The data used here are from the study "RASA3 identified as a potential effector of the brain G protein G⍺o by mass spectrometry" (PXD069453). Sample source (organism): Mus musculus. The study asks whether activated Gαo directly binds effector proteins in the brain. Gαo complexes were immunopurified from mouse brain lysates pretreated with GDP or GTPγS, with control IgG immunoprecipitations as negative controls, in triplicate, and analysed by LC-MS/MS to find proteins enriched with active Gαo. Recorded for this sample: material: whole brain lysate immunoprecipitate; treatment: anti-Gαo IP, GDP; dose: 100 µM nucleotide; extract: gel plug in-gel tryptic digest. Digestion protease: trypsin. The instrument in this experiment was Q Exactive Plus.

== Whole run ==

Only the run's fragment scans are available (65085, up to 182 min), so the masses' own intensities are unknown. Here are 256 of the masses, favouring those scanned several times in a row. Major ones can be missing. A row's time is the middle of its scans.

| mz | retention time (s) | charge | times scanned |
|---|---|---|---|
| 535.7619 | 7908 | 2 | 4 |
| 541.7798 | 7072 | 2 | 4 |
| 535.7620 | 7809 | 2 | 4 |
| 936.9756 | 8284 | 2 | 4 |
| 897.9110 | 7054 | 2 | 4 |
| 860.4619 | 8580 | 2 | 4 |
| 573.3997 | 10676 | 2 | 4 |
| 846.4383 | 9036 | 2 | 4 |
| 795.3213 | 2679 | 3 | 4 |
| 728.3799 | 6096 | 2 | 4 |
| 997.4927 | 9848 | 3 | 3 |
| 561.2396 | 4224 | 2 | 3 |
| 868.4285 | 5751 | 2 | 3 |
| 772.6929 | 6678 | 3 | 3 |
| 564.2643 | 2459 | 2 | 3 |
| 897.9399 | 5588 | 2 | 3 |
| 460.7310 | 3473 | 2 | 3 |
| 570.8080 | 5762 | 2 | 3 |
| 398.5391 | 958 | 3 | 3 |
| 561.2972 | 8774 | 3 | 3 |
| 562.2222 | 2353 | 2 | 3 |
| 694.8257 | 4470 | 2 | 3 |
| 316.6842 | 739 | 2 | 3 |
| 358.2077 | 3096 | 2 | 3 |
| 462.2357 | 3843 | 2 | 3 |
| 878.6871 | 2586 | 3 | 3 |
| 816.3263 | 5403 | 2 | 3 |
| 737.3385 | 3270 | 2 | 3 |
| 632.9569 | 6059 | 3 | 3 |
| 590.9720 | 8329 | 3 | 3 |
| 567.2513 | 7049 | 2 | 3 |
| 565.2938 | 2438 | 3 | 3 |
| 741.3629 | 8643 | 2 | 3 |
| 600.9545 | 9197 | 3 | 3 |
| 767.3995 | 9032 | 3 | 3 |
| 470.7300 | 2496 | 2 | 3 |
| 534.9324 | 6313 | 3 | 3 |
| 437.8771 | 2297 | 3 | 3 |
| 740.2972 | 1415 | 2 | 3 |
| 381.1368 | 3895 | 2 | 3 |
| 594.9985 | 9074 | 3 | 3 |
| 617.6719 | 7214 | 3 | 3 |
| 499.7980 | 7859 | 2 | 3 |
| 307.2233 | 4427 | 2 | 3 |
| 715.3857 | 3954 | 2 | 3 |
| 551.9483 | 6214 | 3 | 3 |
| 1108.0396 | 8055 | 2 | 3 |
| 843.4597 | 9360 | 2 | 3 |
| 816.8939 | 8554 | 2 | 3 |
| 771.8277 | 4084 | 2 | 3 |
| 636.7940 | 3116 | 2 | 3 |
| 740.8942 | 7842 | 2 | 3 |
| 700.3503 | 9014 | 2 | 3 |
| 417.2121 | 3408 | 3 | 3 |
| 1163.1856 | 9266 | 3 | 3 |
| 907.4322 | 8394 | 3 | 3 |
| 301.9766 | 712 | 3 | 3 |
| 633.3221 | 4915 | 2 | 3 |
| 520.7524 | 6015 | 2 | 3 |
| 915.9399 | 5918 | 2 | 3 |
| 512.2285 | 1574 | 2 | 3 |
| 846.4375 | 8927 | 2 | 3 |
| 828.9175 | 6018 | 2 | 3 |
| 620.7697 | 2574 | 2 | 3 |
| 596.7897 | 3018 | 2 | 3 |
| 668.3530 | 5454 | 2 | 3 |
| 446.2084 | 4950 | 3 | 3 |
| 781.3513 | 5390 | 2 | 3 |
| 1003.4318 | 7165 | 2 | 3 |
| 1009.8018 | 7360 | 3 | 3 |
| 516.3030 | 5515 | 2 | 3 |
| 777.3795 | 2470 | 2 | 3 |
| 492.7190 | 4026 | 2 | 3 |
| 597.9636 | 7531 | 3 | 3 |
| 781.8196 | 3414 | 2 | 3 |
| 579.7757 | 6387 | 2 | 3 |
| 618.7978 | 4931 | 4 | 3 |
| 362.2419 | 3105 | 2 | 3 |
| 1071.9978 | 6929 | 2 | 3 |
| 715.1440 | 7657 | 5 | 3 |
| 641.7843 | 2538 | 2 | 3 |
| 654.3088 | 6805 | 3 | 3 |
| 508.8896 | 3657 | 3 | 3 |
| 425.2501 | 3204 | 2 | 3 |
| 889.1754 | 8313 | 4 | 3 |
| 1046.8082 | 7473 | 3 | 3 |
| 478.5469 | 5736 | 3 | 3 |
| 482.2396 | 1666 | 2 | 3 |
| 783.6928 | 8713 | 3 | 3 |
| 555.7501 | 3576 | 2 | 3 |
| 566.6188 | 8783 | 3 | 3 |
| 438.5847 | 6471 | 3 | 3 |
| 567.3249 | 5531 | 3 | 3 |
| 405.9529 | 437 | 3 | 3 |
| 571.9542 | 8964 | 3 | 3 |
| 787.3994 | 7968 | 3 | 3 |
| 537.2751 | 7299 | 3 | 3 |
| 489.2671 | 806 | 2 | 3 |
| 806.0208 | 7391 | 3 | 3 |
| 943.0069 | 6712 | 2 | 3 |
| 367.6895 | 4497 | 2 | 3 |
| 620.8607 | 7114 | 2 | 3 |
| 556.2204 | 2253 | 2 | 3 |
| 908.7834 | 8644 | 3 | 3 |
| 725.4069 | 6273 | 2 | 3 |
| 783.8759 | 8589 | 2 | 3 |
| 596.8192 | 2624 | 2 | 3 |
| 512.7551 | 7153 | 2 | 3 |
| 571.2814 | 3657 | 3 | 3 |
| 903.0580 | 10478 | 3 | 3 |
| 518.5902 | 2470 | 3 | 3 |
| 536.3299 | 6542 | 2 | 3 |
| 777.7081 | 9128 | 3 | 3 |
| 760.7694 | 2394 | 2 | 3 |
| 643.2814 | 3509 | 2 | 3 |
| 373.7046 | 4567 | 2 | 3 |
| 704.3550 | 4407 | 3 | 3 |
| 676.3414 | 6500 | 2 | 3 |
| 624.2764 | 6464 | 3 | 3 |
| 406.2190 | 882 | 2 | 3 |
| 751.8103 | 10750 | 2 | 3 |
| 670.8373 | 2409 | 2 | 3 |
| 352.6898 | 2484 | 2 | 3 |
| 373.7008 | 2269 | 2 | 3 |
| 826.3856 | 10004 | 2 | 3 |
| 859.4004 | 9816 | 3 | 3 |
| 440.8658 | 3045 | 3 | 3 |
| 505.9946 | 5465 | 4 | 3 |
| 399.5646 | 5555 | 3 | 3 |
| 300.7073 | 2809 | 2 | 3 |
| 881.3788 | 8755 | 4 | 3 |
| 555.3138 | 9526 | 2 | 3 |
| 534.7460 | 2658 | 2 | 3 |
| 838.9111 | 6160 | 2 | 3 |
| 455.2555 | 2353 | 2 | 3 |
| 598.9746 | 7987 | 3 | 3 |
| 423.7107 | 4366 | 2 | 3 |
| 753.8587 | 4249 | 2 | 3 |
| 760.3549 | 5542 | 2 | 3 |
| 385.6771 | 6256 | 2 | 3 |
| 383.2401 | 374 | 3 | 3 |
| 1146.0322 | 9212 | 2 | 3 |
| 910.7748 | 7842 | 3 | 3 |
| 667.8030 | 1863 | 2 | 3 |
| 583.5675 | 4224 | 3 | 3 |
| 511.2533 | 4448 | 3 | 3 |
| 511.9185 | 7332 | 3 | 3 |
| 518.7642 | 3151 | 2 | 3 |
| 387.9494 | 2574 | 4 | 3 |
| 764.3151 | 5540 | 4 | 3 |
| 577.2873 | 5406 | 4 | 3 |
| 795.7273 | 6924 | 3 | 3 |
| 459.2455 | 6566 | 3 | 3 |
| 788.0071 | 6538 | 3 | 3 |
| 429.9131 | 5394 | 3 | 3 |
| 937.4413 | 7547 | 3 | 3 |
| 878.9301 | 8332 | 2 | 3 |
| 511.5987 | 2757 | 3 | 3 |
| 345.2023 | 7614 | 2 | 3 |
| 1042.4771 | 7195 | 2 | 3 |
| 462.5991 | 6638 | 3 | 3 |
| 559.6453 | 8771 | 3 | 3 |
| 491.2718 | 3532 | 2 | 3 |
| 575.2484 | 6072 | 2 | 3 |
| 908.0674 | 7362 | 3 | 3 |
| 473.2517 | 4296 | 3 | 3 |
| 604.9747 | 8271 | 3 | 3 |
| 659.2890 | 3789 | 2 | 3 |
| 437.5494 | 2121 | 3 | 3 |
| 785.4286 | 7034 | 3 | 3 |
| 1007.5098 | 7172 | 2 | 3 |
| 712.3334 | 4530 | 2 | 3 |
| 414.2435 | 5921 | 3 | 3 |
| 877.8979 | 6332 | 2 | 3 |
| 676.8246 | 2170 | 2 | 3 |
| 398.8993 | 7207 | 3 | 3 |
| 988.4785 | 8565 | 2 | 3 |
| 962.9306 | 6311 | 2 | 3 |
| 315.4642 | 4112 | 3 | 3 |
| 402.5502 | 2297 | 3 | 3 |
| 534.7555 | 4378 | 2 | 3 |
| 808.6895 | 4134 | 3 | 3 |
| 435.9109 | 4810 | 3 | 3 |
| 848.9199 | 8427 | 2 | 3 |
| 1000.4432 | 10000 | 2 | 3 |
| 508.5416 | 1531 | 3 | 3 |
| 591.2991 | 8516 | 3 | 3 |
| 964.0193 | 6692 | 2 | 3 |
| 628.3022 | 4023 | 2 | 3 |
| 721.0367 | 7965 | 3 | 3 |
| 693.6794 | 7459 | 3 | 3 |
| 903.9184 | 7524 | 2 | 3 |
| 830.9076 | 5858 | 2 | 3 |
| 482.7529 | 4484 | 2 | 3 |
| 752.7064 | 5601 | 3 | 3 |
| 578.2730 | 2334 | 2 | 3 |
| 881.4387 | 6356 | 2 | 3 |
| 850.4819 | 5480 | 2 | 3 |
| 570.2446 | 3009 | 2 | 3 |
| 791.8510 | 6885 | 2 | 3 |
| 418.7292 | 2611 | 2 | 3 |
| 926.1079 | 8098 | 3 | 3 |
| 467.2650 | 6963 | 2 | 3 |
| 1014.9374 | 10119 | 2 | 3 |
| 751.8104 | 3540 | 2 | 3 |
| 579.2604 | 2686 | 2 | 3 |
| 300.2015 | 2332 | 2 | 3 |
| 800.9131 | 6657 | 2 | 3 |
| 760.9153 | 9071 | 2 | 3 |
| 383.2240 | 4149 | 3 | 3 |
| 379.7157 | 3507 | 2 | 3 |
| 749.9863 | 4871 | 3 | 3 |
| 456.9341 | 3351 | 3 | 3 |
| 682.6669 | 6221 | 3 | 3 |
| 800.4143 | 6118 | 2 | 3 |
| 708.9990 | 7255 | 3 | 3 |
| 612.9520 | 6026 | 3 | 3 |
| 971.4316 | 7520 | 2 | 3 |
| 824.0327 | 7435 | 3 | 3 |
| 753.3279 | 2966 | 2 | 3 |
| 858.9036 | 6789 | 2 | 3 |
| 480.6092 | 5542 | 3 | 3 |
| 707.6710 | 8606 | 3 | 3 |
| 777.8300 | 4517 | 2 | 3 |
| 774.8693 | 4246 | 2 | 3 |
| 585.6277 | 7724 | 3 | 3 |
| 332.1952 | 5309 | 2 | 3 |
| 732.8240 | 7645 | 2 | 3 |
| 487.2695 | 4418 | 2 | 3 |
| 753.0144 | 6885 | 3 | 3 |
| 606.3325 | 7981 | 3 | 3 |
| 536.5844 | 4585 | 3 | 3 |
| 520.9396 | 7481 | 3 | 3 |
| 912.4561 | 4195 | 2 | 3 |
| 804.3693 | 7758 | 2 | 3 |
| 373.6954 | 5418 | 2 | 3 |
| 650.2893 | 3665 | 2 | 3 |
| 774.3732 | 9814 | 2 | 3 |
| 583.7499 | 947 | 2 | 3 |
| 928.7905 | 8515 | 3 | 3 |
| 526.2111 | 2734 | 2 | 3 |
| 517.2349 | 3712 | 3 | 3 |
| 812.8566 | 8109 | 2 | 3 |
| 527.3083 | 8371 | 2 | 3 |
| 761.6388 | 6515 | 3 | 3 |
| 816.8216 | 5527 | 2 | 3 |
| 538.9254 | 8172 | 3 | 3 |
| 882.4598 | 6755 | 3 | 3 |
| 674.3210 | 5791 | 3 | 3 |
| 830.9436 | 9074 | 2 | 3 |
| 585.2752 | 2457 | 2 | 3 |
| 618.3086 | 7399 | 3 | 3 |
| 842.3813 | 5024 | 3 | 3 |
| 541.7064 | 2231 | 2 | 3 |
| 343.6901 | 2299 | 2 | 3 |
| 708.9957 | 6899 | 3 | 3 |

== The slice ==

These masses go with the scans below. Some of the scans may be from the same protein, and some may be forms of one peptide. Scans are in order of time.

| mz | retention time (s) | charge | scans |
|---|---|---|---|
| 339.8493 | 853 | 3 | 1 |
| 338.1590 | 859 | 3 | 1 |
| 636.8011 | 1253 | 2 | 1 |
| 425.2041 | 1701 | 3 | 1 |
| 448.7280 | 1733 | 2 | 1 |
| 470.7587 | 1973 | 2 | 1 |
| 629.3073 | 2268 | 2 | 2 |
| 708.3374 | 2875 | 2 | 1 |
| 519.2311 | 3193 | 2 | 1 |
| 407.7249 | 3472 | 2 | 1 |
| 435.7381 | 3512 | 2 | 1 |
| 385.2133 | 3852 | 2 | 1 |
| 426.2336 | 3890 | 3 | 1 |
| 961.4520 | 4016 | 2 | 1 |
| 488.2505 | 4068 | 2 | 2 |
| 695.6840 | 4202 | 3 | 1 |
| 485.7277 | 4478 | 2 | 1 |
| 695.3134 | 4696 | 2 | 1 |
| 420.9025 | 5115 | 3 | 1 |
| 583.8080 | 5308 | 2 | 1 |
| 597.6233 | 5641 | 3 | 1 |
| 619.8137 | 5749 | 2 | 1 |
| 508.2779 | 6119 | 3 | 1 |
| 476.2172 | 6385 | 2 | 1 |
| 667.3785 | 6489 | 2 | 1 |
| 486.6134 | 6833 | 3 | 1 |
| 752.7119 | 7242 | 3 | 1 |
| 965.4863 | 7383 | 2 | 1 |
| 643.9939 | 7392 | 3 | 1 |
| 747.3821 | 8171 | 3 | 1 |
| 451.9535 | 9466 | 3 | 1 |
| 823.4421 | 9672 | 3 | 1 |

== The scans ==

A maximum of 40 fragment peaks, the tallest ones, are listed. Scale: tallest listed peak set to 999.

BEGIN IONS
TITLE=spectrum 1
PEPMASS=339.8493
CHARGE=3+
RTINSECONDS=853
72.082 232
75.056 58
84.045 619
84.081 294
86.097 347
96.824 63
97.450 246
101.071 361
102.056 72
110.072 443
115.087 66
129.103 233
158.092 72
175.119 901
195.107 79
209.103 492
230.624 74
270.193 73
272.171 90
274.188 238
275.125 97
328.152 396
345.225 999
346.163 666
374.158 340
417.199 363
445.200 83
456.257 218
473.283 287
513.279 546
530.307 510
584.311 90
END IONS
Putative IDs: {"AHHAAGQAVR": 0.99}
Protein: CLIP-associating protein 2 (Clasp2, Q8BRT1)
Marked peaks: 345.225: y3, 175.119: y1, 346.163: b3, 84.045: imm Q-NH3, 513.279: y5-NH3, 530.307: y5, 209.103: b2, 110.072: imm H, 328.152: b3-H2O, 417.199: b4, 101.071: imm Q, 473.283: y4, 274.188: y2, 72.082: imm V, 456.257: y4-NH3, 275.125: HH internal, 584.311: y6-NH3, 158.092: y1-NH3

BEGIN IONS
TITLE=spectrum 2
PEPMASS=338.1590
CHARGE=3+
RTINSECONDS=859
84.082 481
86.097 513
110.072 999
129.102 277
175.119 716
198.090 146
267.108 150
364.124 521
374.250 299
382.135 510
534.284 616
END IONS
Putative IDs: {"HEDPC(cam)AKR": 0.99}
Protein: Importin-5 (Ipo5, Q8BKC5) (or a close relative)
Marked peaks: 110.072: imm H, 175.119: y1, 534.284: y4, 364.124: b3-H2O, 382.135: b3, 84.082: imm K-NH3, 374.250: y3, 267.108: b2

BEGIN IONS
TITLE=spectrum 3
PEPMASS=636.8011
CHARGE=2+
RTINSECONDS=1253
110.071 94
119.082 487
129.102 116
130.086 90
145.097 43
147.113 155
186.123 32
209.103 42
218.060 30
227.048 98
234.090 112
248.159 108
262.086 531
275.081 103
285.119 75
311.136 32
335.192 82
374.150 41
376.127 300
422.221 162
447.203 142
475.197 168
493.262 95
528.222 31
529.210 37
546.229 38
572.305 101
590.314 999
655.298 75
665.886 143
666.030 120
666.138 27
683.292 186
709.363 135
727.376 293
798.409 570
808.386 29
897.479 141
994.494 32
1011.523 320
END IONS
Putative IDs: not identified

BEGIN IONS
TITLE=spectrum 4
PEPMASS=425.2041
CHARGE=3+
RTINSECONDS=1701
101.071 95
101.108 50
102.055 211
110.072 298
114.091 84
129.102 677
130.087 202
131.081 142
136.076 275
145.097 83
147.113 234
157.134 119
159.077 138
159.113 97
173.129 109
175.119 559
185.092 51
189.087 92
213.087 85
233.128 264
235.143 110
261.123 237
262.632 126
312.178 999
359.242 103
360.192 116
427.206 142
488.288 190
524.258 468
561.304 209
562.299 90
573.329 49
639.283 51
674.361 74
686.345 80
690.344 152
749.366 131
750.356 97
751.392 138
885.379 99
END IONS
Putative IDs: {"KPYVM(ox)DPDHR": 0.99}
Protein: AP-3 complex subunit beta-2 (Ap3b2, Q9JME5)
Marked peaks: 312.178: y2, 175.119: y1, 524.258: y4, 110.072: imm H, 136.076: imm Y, 233.128: PY-CO internal, 261.123: PY internal, 488.288: b4, 427.206: y3, 262.632: y4++, 360.192: PYV internal, 885.379: y7, 750.356: b6, 213.087: DP internal, 185.092: DP-CO internal, 639.283: y5, 101.108: a1

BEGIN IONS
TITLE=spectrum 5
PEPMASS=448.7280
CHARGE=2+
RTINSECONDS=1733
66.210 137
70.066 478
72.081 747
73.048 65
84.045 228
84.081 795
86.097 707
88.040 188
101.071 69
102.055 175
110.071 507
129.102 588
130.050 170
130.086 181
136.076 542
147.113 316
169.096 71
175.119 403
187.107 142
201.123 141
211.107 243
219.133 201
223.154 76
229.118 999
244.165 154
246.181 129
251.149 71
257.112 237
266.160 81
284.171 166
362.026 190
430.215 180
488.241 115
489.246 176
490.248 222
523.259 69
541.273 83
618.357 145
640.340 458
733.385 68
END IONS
Putative IDs: unknown

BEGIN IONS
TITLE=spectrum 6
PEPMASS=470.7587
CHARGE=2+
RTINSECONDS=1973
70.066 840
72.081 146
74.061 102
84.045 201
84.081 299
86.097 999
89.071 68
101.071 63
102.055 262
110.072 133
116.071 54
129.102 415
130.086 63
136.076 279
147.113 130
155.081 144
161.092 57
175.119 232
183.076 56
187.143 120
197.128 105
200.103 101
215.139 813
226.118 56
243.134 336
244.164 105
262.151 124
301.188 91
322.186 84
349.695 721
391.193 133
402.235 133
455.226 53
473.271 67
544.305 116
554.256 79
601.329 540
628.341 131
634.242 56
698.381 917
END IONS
Putative IDs: {"LEPGAATGPK": 0.99}
Protein: Membrane-associated phosphatidylinositol transfer protein 2 (Pitpnm2, Q6ZPQ6)
Marked peaks: 86.097: imm L/I, 698.381: y8, 70.066: imm P, 215.139: a2, 349.695: y8++, 601.329: y7, 129.102: y1-H2O, 243.134: b2, 84.081: imm K-NH3, 102.055: imm E, 84.045: imm E-H2O, 155.081: PG internal, 402.235: y4, 147.113: y1, 544.305: y6, 244.164: y2, 74.061: imm T, 200.103: GAA internal, 301.188: y3, 473.271: y5, 130.086: y1-NH3, 226.118: PGA internal, 455.226: PGAATG internal

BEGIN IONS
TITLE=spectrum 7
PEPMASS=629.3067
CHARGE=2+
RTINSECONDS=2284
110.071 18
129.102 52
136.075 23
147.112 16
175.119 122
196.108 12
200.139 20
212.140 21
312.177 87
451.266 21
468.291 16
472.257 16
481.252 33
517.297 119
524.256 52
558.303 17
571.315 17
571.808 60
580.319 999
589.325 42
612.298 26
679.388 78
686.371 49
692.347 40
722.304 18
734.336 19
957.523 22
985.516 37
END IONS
Relative to scan 4, this peptide measures about 15.99 Da lighter. Recurring here: that scan's y1, y2 and y4.
Putative IDs: {"KPYVMDPDHR": 0.90}
Protein: AP-3 complex subunit beta-2 (Ap3b2, Q9JME5)
Marked peaks: 175.119: y1, 312.177: y2, 524.256: y4, 136.075: imm Y, 110.071: imm H

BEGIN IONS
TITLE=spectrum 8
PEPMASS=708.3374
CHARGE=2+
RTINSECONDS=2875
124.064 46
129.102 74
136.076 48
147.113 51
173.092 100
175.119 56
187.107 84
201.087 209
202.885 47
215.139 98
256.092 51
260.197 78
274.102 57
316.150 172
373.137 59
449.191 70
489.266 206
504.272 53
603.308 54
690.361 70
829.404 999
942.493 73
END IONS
Putative IDs: {"AEGDTLPENPSGTK": 0.99}
Protein: Alsin (Als2, Q920R0)
Marked peaks: 829.404: y8, 201.087: b2, 489.266: y5, 173.092: a2, 215.139: TL internal, 129.102: y1-H2O, 942.493: y9, 373.137: b4, 274.102: GDT internal, 603.308: y6, 256.092: GDT-H2O internal, 147.113: y1

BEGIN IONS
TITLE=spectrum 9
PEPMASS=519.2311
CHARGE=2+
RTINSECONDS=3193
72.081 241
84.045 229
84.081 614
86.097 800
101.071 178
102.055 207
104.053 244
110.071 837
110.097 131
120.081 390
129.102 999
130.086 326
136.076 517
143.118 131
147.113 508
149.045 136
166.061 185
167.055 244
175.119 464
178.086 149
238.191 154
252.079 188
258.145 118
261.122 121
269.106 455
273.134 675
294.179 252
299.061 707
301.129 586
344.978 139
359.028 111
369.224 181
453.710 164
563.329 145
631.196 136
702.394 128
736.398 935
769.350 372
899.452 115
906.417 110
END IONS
Putative IDs: {"MHSDC(cam)IFK": 0.99}
Protein: Pituitary adenylate cyclase-activating polypeptide type I receptor (Adcyap1r1, P70205)
Marked peaks: 129.102: y1-H2O, 110.071: imm H, 86.097: imm L/I, 84.081: imm K-NH3, 147.113: y1, 269.106: b2, 120.081: imm F, 769.350: y6, 130.086: y1-NH3, 294.179: y2, 104.053: imm M, 453.710: y7++, 631.196: b5, 906.417: y7

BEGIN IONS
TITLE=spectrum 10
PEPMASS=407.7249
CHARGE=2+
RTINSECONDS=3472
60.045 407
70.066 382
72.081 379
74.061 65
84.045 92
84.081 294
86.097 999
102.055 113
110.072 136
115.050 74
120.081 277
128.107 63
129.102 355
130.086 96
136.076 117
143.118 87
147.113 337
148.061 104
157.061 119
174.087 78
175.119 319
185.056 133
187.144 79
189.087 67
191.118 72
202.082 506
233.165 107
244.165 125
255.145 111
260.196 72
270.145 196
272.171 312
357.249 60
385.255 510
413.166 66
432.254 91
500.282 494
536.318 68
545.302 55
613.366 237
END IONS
Putative IDs: {"SNIDIPR": 0.99}
Protein: Membrane-associated phosphatidylinositol transfer protein 2 (Pitpnm2, Q6ZPQ6)
Marked peaks: 86.097: imm L/I, 385.255: y3, 202.082: b2, 500.282: y4, 60.045: a1, 70.066: imm P, 175.119: y1, 272.171: y2, 613.366: y5, 185.056: b2-NH3, 255.145: y2-NH3, 174.087: a2, 413.166: b4-NH3

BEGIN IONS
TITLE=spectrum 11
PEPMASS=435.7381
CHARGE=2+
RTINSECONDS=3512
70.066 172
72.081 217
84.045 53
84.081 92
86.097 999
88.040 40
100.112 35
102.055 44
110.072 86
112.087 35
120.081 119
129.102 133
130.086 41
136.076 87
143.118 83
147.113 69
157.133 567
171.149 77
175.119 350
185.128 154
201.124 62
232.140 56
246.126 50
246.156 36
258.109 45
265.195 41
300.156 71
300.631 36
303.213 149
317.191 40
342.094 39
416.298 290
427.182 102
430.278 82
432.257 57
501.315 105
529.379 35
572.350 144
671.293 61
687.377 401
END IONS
Putative IDs: {"(pyro)-QDDILKR": 0.98}
Protein: Aminoacyl tRNA synthase complex-interacting multifunctional protein 2 (Aimp2, Q8R010)
Marked peaks: 86.097: imm L/I, 175.119: y1, 416.298: y3, 303.213: y2, 84.081: imm K-NH3, 84.045: a1, 265.195: y4++, 88.040: imm D, 342.094: b3, 112.087: imm R-NH3, 529.379: y4
Likely co-fragmented peptide: AIDAALAAR/2 at m/z 436.25, with 185.128: b2, 246.156: y2, 300.156: b3, 317.191: y3, 430.278: y4, 501.315: y5, 572.350: y6, 687.377: y7

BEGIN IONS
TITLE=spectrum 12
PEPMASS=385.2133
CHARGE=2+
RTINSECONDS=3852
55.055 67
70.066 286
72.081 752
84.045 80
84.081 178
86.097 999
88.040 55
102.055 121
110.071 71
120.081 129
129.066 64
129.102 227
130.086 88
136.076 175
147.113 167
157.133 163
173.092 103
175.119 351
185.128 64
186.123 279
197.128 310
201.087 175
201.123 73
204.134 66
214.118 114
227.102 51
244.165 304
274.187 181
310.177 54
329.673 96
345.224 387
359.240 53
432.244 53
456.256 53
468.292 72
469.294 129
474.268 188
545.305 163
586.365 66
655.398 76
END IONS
Putative IDs: {"(pyro)-QIAEAVR": 0.98}
Protein: Mitofusin-2 (Mfn2, Q80U63) (or a close relative)
Marked peaks: 86.097: imm L/I, 72.081: imm V, 345.224: y3, 175.119: y1, 197.128: a2, 474.268: y4, 274.187: y2, 201.087: AE internal, 545.305: y5, 157.133: IA-CO internal, 102.055: imm E, 173.092: AE-CO internal, 84.045: a1, 185.128: IA internal, 456.256: y4-H2O

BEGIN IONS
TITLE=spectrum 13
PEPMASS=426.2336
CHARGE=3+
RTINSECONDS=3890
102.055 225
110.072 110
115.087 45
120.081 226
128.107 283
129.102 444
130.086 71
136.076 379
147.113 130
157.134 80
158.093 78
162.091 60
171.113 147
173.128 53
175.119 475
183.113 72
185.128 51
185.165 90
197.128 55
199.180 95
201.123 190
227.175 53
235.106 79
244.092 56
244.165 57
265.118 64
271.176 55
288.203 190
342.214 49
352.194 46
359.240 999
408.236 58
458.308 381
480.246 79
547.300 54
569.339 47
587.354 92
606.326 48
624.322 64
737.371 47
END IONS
Putative IDs: {"M(ox)TREREVALR": 0.90}
Protein: Uncharacterized protein (Fibp, Q8BTK1)
Marked peaks: 359.240: y3, 175.119: y1, 458.308: y4, 102.055: imm E, 288.203: y2, 171.113: VA internal, 587.354: y5, 157.134: AL-CO internal, 158.093: y1-NH3, 271.176: y2-NH3, 185.128: AL internal, 342.214: y3-NH3, 569.339: y5-H2O

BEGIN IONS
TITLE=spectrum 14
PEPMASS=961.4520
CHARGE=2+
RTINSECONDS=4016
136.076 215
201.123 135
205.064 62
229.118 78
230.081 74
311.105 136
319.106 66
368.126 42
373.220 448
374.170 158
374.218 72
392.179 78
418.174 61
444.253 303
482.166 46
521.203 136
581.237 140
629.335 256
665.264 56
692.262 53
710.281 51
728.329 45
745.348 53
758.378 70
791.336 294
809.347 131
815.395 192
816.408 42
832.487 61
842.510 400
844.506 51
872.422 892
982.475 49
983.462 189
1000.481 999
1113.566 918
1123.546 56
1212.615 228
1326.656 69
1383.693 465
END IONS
Putative IDs: {"EVYM(ox)GNVIQGGEGQAPTR": 0.90}
Protein: Acetyl-CoA acetyltransferase, mitochondrial (Acat1, Q8QZT1)
Marked peaks: 1000.481: y10, 1113.566: y11, 872.422: y9, 1383.693: y14, 373.220: y3, 444.253: y4, 791.336: b7-H2O, 629.335: y6, 1212.615: y12, 136.076: imm Y, 815.395: y8, 983.462: y10-NH3, 374.170: b3-H2O, 521.203: b4-H2O, 311.105: YM(ox) internal, 201.123: a2, 809.347: b7, 392.179: b3, 229.118: b2, 758.378: y7, 1326.656: y13, 319.106: M(ox)GN internal, 205.064: M(ox)G internal, 418.174: M(ox)GNV internal, 745.348: b7-CH4SO, 692.262: b6-H2O, 710.281: b6, 982.475: y10-H2O, 482.166: YM(ox)GN internal, 368.126: YM(ox)G internal

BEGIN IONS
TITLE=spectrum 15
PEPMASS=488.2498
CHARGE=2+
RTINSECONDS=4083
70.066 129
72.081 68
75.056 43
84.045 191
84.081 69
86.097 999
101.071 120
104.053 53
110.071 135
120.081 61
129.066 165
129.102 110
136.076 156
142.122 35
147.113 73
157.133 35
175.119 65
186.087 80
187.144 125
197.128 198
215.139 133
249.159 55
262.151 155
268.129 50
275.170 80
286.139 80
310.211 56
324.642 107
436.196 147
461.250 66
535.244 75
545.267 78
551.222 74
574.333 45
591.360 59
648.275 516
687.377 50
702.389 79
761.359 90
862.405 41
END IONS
Putative IDs: {"LTLPDTC(cam)R": 0.99}
Protein: AP-3 complex subunit beta-2 (Ap3b2, Q9JME5)
Marked peaks: 86.097: imm L/I, 648.275: y5, 197.128: b2-H2O, 436.196: y3, 215.139: b2, 70.066: imm P, 187.144: a2, 324.642: y5++, 761.359: y6, 551.222: y4, 175.119: y1, 310.211: b3-H2O, 862.405: y7

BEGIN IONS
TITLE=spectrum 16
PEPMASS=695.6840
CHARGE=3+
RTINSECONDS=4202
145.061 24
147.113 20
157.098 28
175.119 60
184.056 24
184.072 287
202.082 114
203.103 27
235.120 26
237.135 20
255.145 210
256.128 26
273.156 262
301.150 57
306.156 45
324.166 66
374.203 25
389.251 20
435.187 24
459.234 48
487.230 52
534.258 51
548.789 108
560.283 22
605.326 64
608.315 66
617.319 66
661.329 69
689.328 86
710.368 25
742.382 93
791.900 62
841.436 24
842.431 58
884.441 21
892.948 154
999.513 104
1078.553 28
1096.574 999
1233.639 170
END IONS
Putative IDs: {"GSGVTTYSVHPGTVHSELTR": 0.99}
Protein: Retinol dehydrogenase 11 (Rdh11, Q9QYF1)
Marked peaks: 1096.574: y10, 184.072: b3-H2O, 273.156: a4, 1233.639: y11, 892.948: y16++, 202.082: b3, 548.789: y10++, 999.513: y9, 742.382: y6, 608.315: y11-H2O++, 617.319: y11++, 324.166: SVH internal, 605.326: y5, 791.900: y14++, 175.119: y1, 842.431: y15++, 301.150: b4, 487.230: YSVH internal, 306.156: SVH-H2O internal, 1078.553: y10-H2O, 157.098: GV internal, 203.103: TT internal, 235.120: HP internal, 256.128: PGT internal, 710.368: y13++, 145.061: b2, 884.441: y16-NH3++, 389.251: y3, 237.135: VH internal

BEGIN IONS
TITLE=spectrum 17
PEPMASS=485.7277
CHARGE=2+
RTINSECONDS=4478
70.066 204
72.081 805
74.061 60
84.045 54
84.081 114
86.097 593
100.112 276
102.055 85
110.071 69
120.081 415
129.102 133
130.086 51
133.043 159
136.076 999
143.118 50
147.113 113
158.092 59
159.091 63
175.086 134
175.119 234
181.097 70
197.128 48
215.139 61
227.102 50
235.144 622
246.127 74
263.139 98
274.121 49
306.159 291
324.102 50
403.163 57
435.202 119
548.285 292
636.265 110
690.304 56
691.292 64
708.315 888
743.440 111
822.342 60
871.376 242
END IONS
Putative IDs: {"VYC(cam)LEMR": 0.99}
Protein: Mitofusin-2 (Mfn2, Q80U63)
Marked peaks: 136.076: imm Y, 708.315: y5, 72.081: imm V, 235.144: a2, 86.097: imm L/I, 548.285: y4, 306.159: y2, 871.376: y6, 175.119: y1, 133.043: imm C(cam), 435.202: y3, 263.139: b2, 102.055: imm E, 246.127: C(cam)L-CO internal, 691.292: y5-NH3, 158.092: y1-NH3, 403.163: C(cam)LE internal, 690.304: y5-H2O, 84.045: imm E-H2O, 324.102: YC(cam) internal, 274.121: C(cam)L internal

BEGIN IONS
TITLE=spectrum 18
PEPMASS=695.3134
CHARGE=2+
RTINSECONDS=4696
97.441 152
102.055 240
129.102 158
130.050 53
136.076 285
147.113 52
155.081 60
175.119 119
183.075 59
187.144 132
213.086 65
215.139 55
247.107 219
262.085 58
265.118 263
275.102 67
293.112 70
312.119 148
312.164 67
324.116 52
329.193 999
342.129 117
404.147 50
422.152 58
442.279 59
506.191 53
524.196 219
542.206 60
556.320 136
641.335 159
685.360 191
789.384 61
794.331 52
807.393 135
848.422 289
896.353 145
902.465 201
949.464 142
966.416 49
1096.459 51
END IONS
Putative IDs: {"(pyro)-QAEETYENIPGR": 0.90}
Protein: Importin-5 (Ipo5, Q8BKC5)
Marked peaks: 329.193: y3, 848.422: y7, 136.076: imm Y, 265.118: TY internal, 102.055: imm E, 524.196: b5-H2O, 247.107: TY-H2O internal, 685.360: y6, 312.119: b3, 949.464: y8, 556.320: y5, 175.119: y1, 293.112: YE internal, 275.102: YE-H2O internal, 312.164: y3-NH3, 155.081: a2, 542.206: b5, 183.075: b2, 442.279: y4

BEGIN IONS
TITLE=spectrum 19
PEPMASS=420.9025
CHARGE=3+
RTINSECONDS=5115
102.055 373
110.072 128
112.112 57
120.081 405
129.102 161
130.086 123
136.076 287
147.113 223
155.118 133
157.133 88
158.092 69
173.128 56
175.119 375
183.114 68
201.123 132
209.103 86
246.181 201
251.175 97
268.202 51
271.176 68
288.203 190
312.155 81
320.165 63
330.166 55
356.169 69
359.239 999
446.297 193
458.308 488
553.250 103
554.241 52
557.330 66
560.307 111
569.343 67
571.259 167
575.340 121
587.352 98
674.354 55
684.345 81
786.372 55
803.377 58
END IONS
Relative to scan 13, the neutral mass is about 15.99 Da lighter. Recurring here: that scan's y1, y2, y3, y4 and y5.
Putative IDs: {"MTREREVALR": 0.90}
Protein: Uncharacterized protein (Fibp, Q8BTK1)
Marked peaks: 359.239: y3, 458.308: y4, 175.119: y1, 102.055: imm E, 288.203: y2, 587.352: y5, 158.092: y1-NH3, 271.176: y2-NH3, 569.343: y5-H2O, 803.377: b6

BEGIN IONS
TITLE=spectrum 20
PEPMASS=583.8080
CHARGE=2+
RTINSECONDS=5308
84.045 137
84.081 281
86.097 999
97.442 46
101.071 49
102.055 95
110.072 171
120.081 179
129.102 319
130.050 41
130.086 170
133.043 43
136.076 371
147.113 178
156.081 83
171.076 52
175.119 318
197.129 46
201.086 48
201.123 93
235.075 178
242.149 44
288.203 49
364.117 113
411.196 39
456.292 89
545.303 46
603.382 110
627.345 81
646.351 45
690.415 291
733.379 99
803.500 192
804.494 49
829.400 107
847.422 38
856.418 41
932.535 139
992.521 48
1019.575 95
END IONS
Putative IDs: {"M(ox)SELSTITLR": 0.99}
Protein: Pituitary adenylate cyclase-activating polypeptide type I receptor (Adcyap1r1, P70205)
Marked peaks: 86.097: imm L/I, 175.119: y1, 690.415: y6, 803.500: y7, 235.075: b2, 932.535: y8, 84.045: imm E-H2O, 364.117: b3, 603.382: y5, 1019.575: y9, 102.055: imm E, 201.123: LS internal, 171.076: b2-CH4SO, 288.203: y2

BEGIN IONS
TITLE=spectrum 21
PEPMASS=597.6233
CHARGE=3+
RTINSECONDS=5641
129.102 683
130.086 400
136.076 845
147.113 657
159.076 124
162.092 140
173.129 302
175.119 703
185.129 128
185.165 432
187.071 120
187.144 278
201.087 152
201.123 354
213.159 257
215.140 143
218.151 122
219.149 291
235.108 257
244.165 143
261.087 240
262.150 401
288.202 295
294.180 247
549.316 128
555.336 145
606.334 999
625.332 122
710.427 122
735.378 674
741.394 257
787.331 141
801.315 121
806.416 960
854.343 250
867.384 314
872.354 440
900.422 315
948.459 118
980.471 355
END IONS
Putative IDs: {"AQGM(ox)PEGGGALAEGFQVR": 0.90}
Protein: Mitofusin-2 (Mfn2, Q80U63)
Marked peaks: 606.334: y5, 806.416: y7, 175.119: y1, 735.378: y6, 872.354: b10, 854.343: b10-H2O, 549.316: y4, 801.315: b9

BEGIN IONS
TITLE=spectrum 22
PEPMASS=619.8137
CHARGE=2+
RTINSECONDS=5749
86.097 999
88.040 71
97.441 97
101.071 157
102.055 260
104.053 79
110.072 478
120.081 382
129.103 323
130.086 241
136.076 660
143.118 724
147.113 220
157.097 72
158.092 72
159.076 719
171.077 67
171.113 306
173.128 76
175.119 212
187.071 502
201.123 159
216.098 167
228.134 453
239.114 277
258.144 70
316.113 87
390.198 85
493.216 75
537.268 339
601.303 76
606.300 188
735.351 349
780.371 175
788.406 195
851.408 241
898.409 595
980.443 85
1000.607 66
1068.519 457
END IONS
Putative IDs: {"AVGLYELC(cam)ASR": 0.99}
Protein: Ectonucleoside triphosphate diphosphohydrolase 6 (Entpd6, Q3U0P5)
Marked peaks: 86.097: imm L/I, 143.118: a2, 159.076: AS internal, 136.076: imm Y, 898.409: y7, 1068.519: y9, 228.134: b3, 735.351: y6, 129.103: VG-CO internal, 171.113: b2, 102.055: imm E, 175.119: y1, 606.300: y5, 493.216: y4, 158.092: y1-NH3, 157.097: VG internal

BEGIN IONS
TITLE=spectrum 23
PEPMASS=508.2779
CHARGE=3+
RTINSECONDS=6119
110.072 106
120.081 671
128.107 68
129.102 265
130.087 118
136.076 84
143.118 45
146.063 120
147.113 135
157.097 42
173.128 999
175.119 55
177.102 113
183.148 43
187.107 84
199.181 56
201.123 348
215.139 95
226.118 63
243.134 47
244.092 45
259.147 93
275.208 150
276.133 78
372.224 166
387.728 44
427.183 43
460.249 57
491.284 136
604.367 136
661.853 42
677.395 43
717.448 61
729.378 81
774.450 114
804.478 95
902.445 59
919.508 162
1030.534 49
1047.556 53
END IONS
Putative IDs: {"SLAGFQDSILTDKK": 0.90}
Protein: Conserved oligomeric Golgi complex subunit 7 (Cog7, Q3UM29)
Marked peaks: 173.128: a2, 120.081: imm F, 201.123: b2, 129.102: y1-H2O, 372.224: y3-H2O, 919.508: y8, 275.208: y2, 491.284: y4, 604.367: y5, 147.113: y1, 130.087: y1-NH3, 804.478: y7, 215.139: LT internal, 187.107: y3-NH3++, 276.133: FQ internal, 717.448: y6, 1047.556: y9, 1030.534: y9-NH3, 244.092: QD internal, 661.853: y12++

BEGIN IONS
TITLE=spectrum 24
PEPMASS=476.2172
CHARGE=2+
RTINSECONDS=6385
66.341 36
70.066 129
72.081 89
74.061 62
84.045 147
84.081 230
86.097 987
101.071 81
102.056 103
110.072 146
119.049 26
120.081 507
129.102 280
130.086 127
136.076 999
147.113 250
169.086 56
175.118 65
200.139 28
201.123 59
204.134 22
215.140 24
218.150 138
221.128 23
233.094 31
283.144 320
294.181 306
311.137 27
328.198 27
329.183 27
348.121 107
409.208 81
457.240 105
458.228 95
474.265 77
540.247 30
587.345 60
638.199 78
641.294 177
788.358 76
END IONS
Putative IDs: {"YFTMDFK": 0.99}
Protein: Pituitary adenylate cyclase-activating polypeptide type I receptor (Adcyap1r1, P70205)
Marked peaks: 136.076: imm Y, 120.081: imm F, 283.144: a2, 294.181: y2, 129.102: y1-H2O, 147.113: y1, 84.081: imm K-NH3, 641.294: y5, 130.086: y1-NH3, 348.121: TMD internal, 409.208: y3, 788.358: y6, 74.061: imm T, 233.094: TM internal, 540.247: y4, 311.137: b2

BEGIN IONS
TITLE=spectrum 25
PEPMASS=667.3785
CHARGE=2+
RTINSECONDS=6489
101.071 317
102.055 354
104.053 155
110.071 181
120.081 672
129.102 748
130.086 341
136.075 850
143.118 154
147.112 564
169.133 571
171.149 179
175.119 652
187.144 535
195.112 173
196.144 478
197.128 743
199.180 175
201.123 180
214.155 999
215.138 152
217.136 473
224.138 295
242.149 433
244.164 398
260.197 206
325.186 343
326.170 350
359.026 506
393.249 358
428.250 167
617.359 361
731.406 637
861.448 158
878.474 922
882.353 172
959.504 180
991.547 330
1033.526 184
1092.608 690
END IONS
Putative IDs: {"QLTIFNSQAAIK": 0.99}
Protein: Neurexin-2 (Nrxn2, E9Q7X7)
Marked peaks: 214.155: a2, 878.474: y8, 129.102: y1-H2O, 197.128: LT-H2O internal, 1092.608: y10, 120.081: imm F, 731.406: y7, 147.112: y1, 187.144: LT-CO internal, 242.149: b2, 617.359: y6, 326.170: b3-NH3, 325.186: b3-H2O, 130.086: y1-NH3, 991.547: y9, 101.071: a1, 224.138: b2-H2O, 260.197: y2, 861.448: y8-NH3, 215.138: LT internal

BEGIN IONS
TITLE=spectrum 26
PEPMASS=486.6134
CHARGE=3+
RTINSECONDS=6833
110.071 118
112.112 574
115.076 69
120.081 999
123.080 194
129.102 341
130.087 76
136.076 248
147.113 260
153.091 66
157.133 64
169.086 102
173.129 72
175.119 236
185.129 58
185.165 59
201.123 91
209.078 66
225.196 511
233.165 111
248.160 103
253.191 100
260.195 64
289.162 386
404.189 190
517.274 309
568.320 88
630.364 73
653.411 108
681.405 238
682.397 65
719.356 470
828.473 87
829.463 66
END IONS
Putative IDs: {"LSRPNIFILN(deam)NR": 0.95}
Protein: Mitofusin-2 (Mfn2, Q80U63)
Marked peaks: 120.081: imm F, 289.162: y2, 517.274: y4, 681.405: b6, 175.119: y1, 404.189: y3, 653.411: a6, 201.123: b2, 568.320: b5, 828.473: b7, 173.129: a2

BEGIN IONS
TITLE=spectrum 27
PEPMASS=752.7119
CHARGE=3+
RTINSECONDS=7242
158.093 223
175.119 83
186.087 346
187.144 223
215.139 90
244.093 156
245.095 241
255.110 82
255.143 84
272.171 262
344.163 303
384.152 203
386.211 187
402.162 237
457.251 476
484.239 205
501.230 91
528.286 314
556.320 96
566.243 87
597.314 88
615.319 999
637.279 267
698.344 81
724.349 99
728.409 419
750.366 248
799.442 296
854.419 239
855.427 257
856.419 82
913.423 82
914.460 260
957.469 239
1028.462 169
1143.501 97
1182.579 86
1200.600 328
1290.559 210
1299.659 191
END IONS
Putative IDs: {"NASEVPM(ox)VLVGTQDAISAANPR": 0.99}
Protein: Arf-GAP with GTPase, ANK repeat and PH domain-containing protein 3 (Agap3, Q8VHH5)
Marked peaks: 615.319: y6, 457.251: y4, 728.409: y7, 186.087: b2, 1200.600: y12, 528.286: y5, 344.163: VPM(ox) internal, 799.442: y8, 272.171: y2, 914.460: y9, 245.095: PM(ox) internal, 957.469: b9, 402.162: b4, 158.093: a2, 384.152: b4-H2O, 1299.659: y13, 386.211: y3, 244.093: QD internal, 501.230: b5, 597.314: y6-H2O, 1182.579: y12-H2O, 255.143: y2-NH3, 175.119: y1, 255.110: b3-H2O

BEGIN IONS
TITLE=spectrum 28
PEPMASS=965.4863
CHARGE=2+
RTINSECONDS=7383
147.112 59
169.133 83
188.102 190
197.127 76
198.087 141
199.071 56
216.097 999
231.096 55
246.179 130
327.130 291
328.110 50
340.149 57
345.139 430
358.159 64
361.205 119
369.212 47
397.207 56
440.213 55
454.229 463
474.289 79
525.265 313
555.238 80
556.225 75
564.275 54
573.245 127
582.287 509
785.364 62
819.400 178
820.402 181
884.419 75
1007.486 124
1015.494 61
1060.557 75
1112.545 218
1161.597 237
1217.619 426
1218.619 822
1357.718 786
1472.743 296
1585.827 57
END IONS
Putative IDs: {"NTELDPVTTEEQVLDVK": 0.99}
Protein: Mitofusin-2 (Mfn2, Q80U63)
Marked peaks: 216.097: b2, 1357.718: y12, 345.139: b3, 1472.743: y13, 327.130: b3-H2O, 1161.597: y10, 188.102: a2, 198.087: b2-H2O, 246.179: y2, 573.245: b5, 361.205: y3, 169.133: PV-CO internal, 555.238: b5-H2O, 474.289: y4, 197.127: PV internal, 556.225: b5-NH3, 1060.557: y9, 358.159: ELD internal, 147.112: y1, 1585.827: y14, 340.149: ELD-H2O internal, 199.071: b2-NH3, 440.213: b4-H2O, 231.096: TE internal, 328.110: b3-NH3

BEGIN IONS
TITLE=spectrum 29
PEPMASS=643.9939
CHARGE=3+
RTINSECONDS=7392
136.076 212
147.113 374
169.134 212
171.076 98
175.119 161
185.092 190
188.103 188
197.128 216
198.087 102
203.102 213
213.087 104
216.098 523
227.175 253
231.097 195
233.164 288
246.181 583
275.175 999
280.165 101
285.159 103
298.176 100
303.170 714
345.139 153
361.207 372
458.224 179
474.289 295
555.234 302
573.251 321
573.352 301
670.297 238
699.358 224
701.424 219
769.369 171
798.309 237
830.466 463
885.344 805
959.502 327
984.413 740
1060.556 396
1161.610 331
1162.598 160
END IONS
The same neutral mass as scan 28, in a different charge state and at about the same time. Shared peaks include that scan's b3, b5, y1, y2, y3, y4, y9 and y10.
Putative IDs: {"NTELDPVTTEEQVLDVK": 0.99}
Protein: Mitofusin-2 (Mfn2, Q80U63)
Marked peaks: 246.181: y2, 216.098: b2, 830.466: y7, 1060.556: y9, 147.113: y1, 361.207: y3, 1161.610: y10, 959.502: y8, 573.251: b5, 555.234: b5-H2O, 573.352: y5, 474.289: y4, 670.297: b6, 701.424: y6, 197.128: PV internal, 203.102: TT internal, 169.134: PV-CO internal, 231.097: TE internal, 185.092: DP-CO internal, 188.103: a2, 458.224: b4, 769.369: b7, 345.139: b3, 213.087: DP internal, 198.087: b2-H2O, 280.165: PVT-H2O internal, 298.176: PVT internal

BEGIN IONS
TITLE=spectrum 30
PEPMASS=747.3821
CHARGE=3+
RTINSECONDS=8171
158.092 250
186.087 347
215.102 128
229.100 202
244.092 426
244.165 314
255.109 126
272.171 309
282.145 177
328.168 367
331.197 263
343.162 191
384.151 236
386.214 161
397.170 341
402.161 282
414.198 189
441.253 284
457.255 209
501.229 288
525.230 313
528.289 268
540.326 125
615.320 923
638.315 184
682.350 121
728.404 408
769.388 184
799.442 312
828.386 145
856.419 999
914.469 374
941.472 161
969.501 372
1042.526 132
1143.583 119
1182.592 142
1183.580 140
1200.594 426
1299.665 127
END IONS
Relative to scan 27, this peptide measures about 15.99 Da lighter. Recurring here: scan 27's y4, y5, y6, y7, y8, y9, y12 and y13. Moved by the same mass: scan 27's b9 to 941.472.
Putative IDs: {"NASEVPMVLVGTQDAISAANPR": 0.99}
Protein: Arf-GAP with GTPase, ANK repeat and PH domain-containing protein 3 (Agap3, Q8VHH5)
Marked peaks: 615.320: y6, 244.092: QD internal, 1200.594: y12, 728.404: y7, 914.469: y9, 328.168: VPM internal, 186.087: b2, 799.442: y8, 272.171: y2, 501.229: b5, 441.253: PMVL internal, 402.161: b4, 528.289: y5, 158.092: a2, 384.151: b4-H2O, 457.255: y4, 229.100: PM internal, 941.472: b9, 386.214: y3, 828.386: b8, 1182.592: y12-H2O, 1042.526: y10, 1299.665: y13, 255.109: b3-H2O, 1143.583: y11

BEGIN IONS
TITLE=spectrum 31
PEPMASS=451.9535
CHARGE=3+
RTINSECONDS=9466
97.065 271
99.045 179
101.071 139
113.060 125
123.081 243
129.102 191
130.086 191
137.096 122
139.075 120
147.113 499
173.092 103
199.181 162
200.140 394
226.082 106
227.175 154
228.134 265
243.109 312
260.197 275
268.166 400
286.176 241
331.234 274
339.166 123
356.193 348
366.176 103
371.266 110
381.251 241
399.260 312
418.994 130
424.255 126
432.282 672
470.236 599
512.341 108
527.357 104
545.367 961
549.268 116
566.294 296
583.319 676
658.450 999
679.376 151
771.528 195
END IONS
Putative IDs: {"NLQNLLILTAIK": 0.99}
Protein: Clathrin heavy chain 1 (Cltc, Q68FD5)
Marked peaks: 658.450: y6, 545.367: y5, 583.319: b5, 432.282: y4, 470.236: b4, 147.113: y1, 268.166: LTA-H2O internal, 200.140: a2, 356.193: b3, 399.260: ILTA internal, 243.109: QN internal, 566.294: b5-NH3, 260.197: y2, 331.234: y3, 228.134: b2, 286.176: LTA internal, 771.528: y7, 129.102: y1-H2O, 130.086: y1-NH3, 199.181: LL-CO internal, 227.175: LL internal, 679.376: b6-NH3, 101.071: imm Q, 339.166: b3-NH3, 527.357: y5-H2O, 173.092: TA internal

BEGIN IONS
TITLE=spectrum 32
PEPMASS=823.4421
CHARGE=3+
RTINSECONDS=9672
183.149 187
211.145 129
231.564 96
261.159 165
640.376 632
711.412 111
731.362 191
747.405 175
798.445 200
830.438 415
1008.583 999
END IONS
Putative IDs: {"FLFPELPEEGSTIPLSAPLPTGR": 0.90}
Protein: Alsin (Als2, Q920R0)
Marked peaks: 1008.583: y10, 640.376: y6, 798.445: y8, 183.149: LP-CO internal, 747.405: b6, 261.159: b2, 211.145: LP internal, 711.412: y7

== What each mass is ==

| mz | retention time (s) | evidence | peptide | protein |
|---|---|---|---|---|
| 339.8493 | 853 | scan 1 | AHHAAGQAVR | Clasp2 |
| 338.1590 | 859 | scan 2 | HEDPC(cam)AKR | Ipo5 (or a close relative) |
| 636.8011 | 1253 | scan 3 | unknown | - |
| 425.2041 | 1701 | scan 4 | KPYVM(ox)DPDHR | Ap3b2 |
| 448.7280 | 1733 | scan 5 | unknown | - |
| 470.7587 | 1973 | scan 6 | LEPGAATGPK | Pitpnm2 |
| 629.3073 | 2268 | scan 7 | KPYVMDPDHR | Ap3b2 |
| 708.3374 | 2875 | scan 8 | AEGDTLPENPSGTK | Als2 |
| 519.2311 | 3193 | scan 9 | MHSDC(cam)IFK | Adcyap1r1 |
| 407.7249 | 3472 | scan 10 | SNIDIPR | Pitpnm2 |
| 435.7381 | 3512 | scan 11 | (pyro)-QDDILKR | Aimp2 |
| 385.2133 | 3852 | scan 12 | (pyro)-QIAEAVR | Mfn2 (or a close relative) |
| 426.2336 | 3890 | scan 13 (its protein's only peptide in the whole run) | M(ox)TREREVALR | Fibp (rests on one peptide) |
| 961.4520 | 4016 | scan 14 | EVYM(ox)GNVIQGGEGQAPTR | Acat1 |
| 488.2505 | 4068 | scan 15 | LTLPDTC(cam)R | Ap3b2 |
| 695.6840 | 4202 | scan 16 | GSGVTTYSVHPGTVHSELTR | Rdh11 |
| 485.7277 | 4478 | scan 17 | VYC(cam)LEMR | Mfn2 |
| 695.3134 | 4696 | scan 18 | (pyro)-QAEETYENIPGR | Ipo5 |
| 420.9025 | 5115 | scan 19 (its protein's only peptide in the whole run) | MTREREVALR | Fibp (rests on one peptide) |
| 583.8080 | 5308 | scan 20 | M(ox)SELSTITLR | Adcyap1r1 |
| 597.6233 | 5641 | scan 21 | AQGM(ox)PEGGGALAEGFQVR | Mfn2 |
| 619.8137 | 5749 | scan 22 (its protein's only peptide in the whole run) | AVGLYELC(cam)ASR | Entpd6 (rests on one peptide) |
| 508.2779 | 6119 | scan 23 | SLAGFQDSILTDKK | Cog7 |
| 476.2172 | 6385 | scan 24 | YFTMDFK | Adcyap1r1 |
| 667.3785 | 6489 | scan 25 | QLTIFNSQAAIK | Nrxn2 |
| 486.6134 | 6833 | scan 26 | LSRPNIFILN(deam)NR | Mfn2 |
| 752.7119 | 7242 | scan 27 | NASEVPM(ox)VLVGTQDAISAANPR | Agap3 |
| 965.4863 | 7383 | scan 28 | NTELDPVTTEEQVLDVK | Mfn2 |
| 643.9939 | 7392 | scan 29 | NTELDPVTTEEQVLDVK | Mfn2 |
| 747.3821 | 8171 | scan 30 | NASEVPMVLVGTQDAISAANPR | Agap3 |
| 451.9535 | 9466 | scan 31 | NLQNLLILTAIK | Cltc |
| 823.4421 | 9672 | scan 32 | FLFPELPEEGSTIPLSAPLPTGR | Als2 |

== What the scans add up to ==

- Scans 2 and 18: 2 peptides of Importin-5 (Ipo5, Q8BKC5). These scans cover residues 28-39 and 1053-1060 of its 1097 residues. 1 of the peptides could also come from a close relative.
- Scans 4, 7 and 15: 2 peptides of AP-3 complex subunit beta-2 (Ap3b2, Q9JME5). These scans cover residues 294-303 and 999-1006 of its 1082 residues.
- Scans 6 and 10: 2 peptides of Membrane-associated phosphatidylinositol transfer protein 2 (Pitpnm2, Q6ZPQ6). These scans cover residues 630-636 and 1326-1335 of its 1335 residues.
- Scans 8 and 32: 2 peptides of Alsin (Als2, Q920R0). These scans cover residues 638-651 and 1422-1444 of its 1651 residues.
- Scans 9, 20 and 24: 3 peptides of Pituitary adenylate cyclase-activating polypeptide type I receptor (Adcyap1r1, P70205). These scans cover residues 21-28, 369-378 and 451-457 of its 496 residues.
- Scans 12, 17, 21, 26, 28 and 29: 5 peptides of Mitofusin-2 (Mfn2, Q80U63). These scans cover residues 63-79, 248-259, 317-334, 367-373 and 388-394 of its 757 residues. 1 of the peptides could also come from a close relative.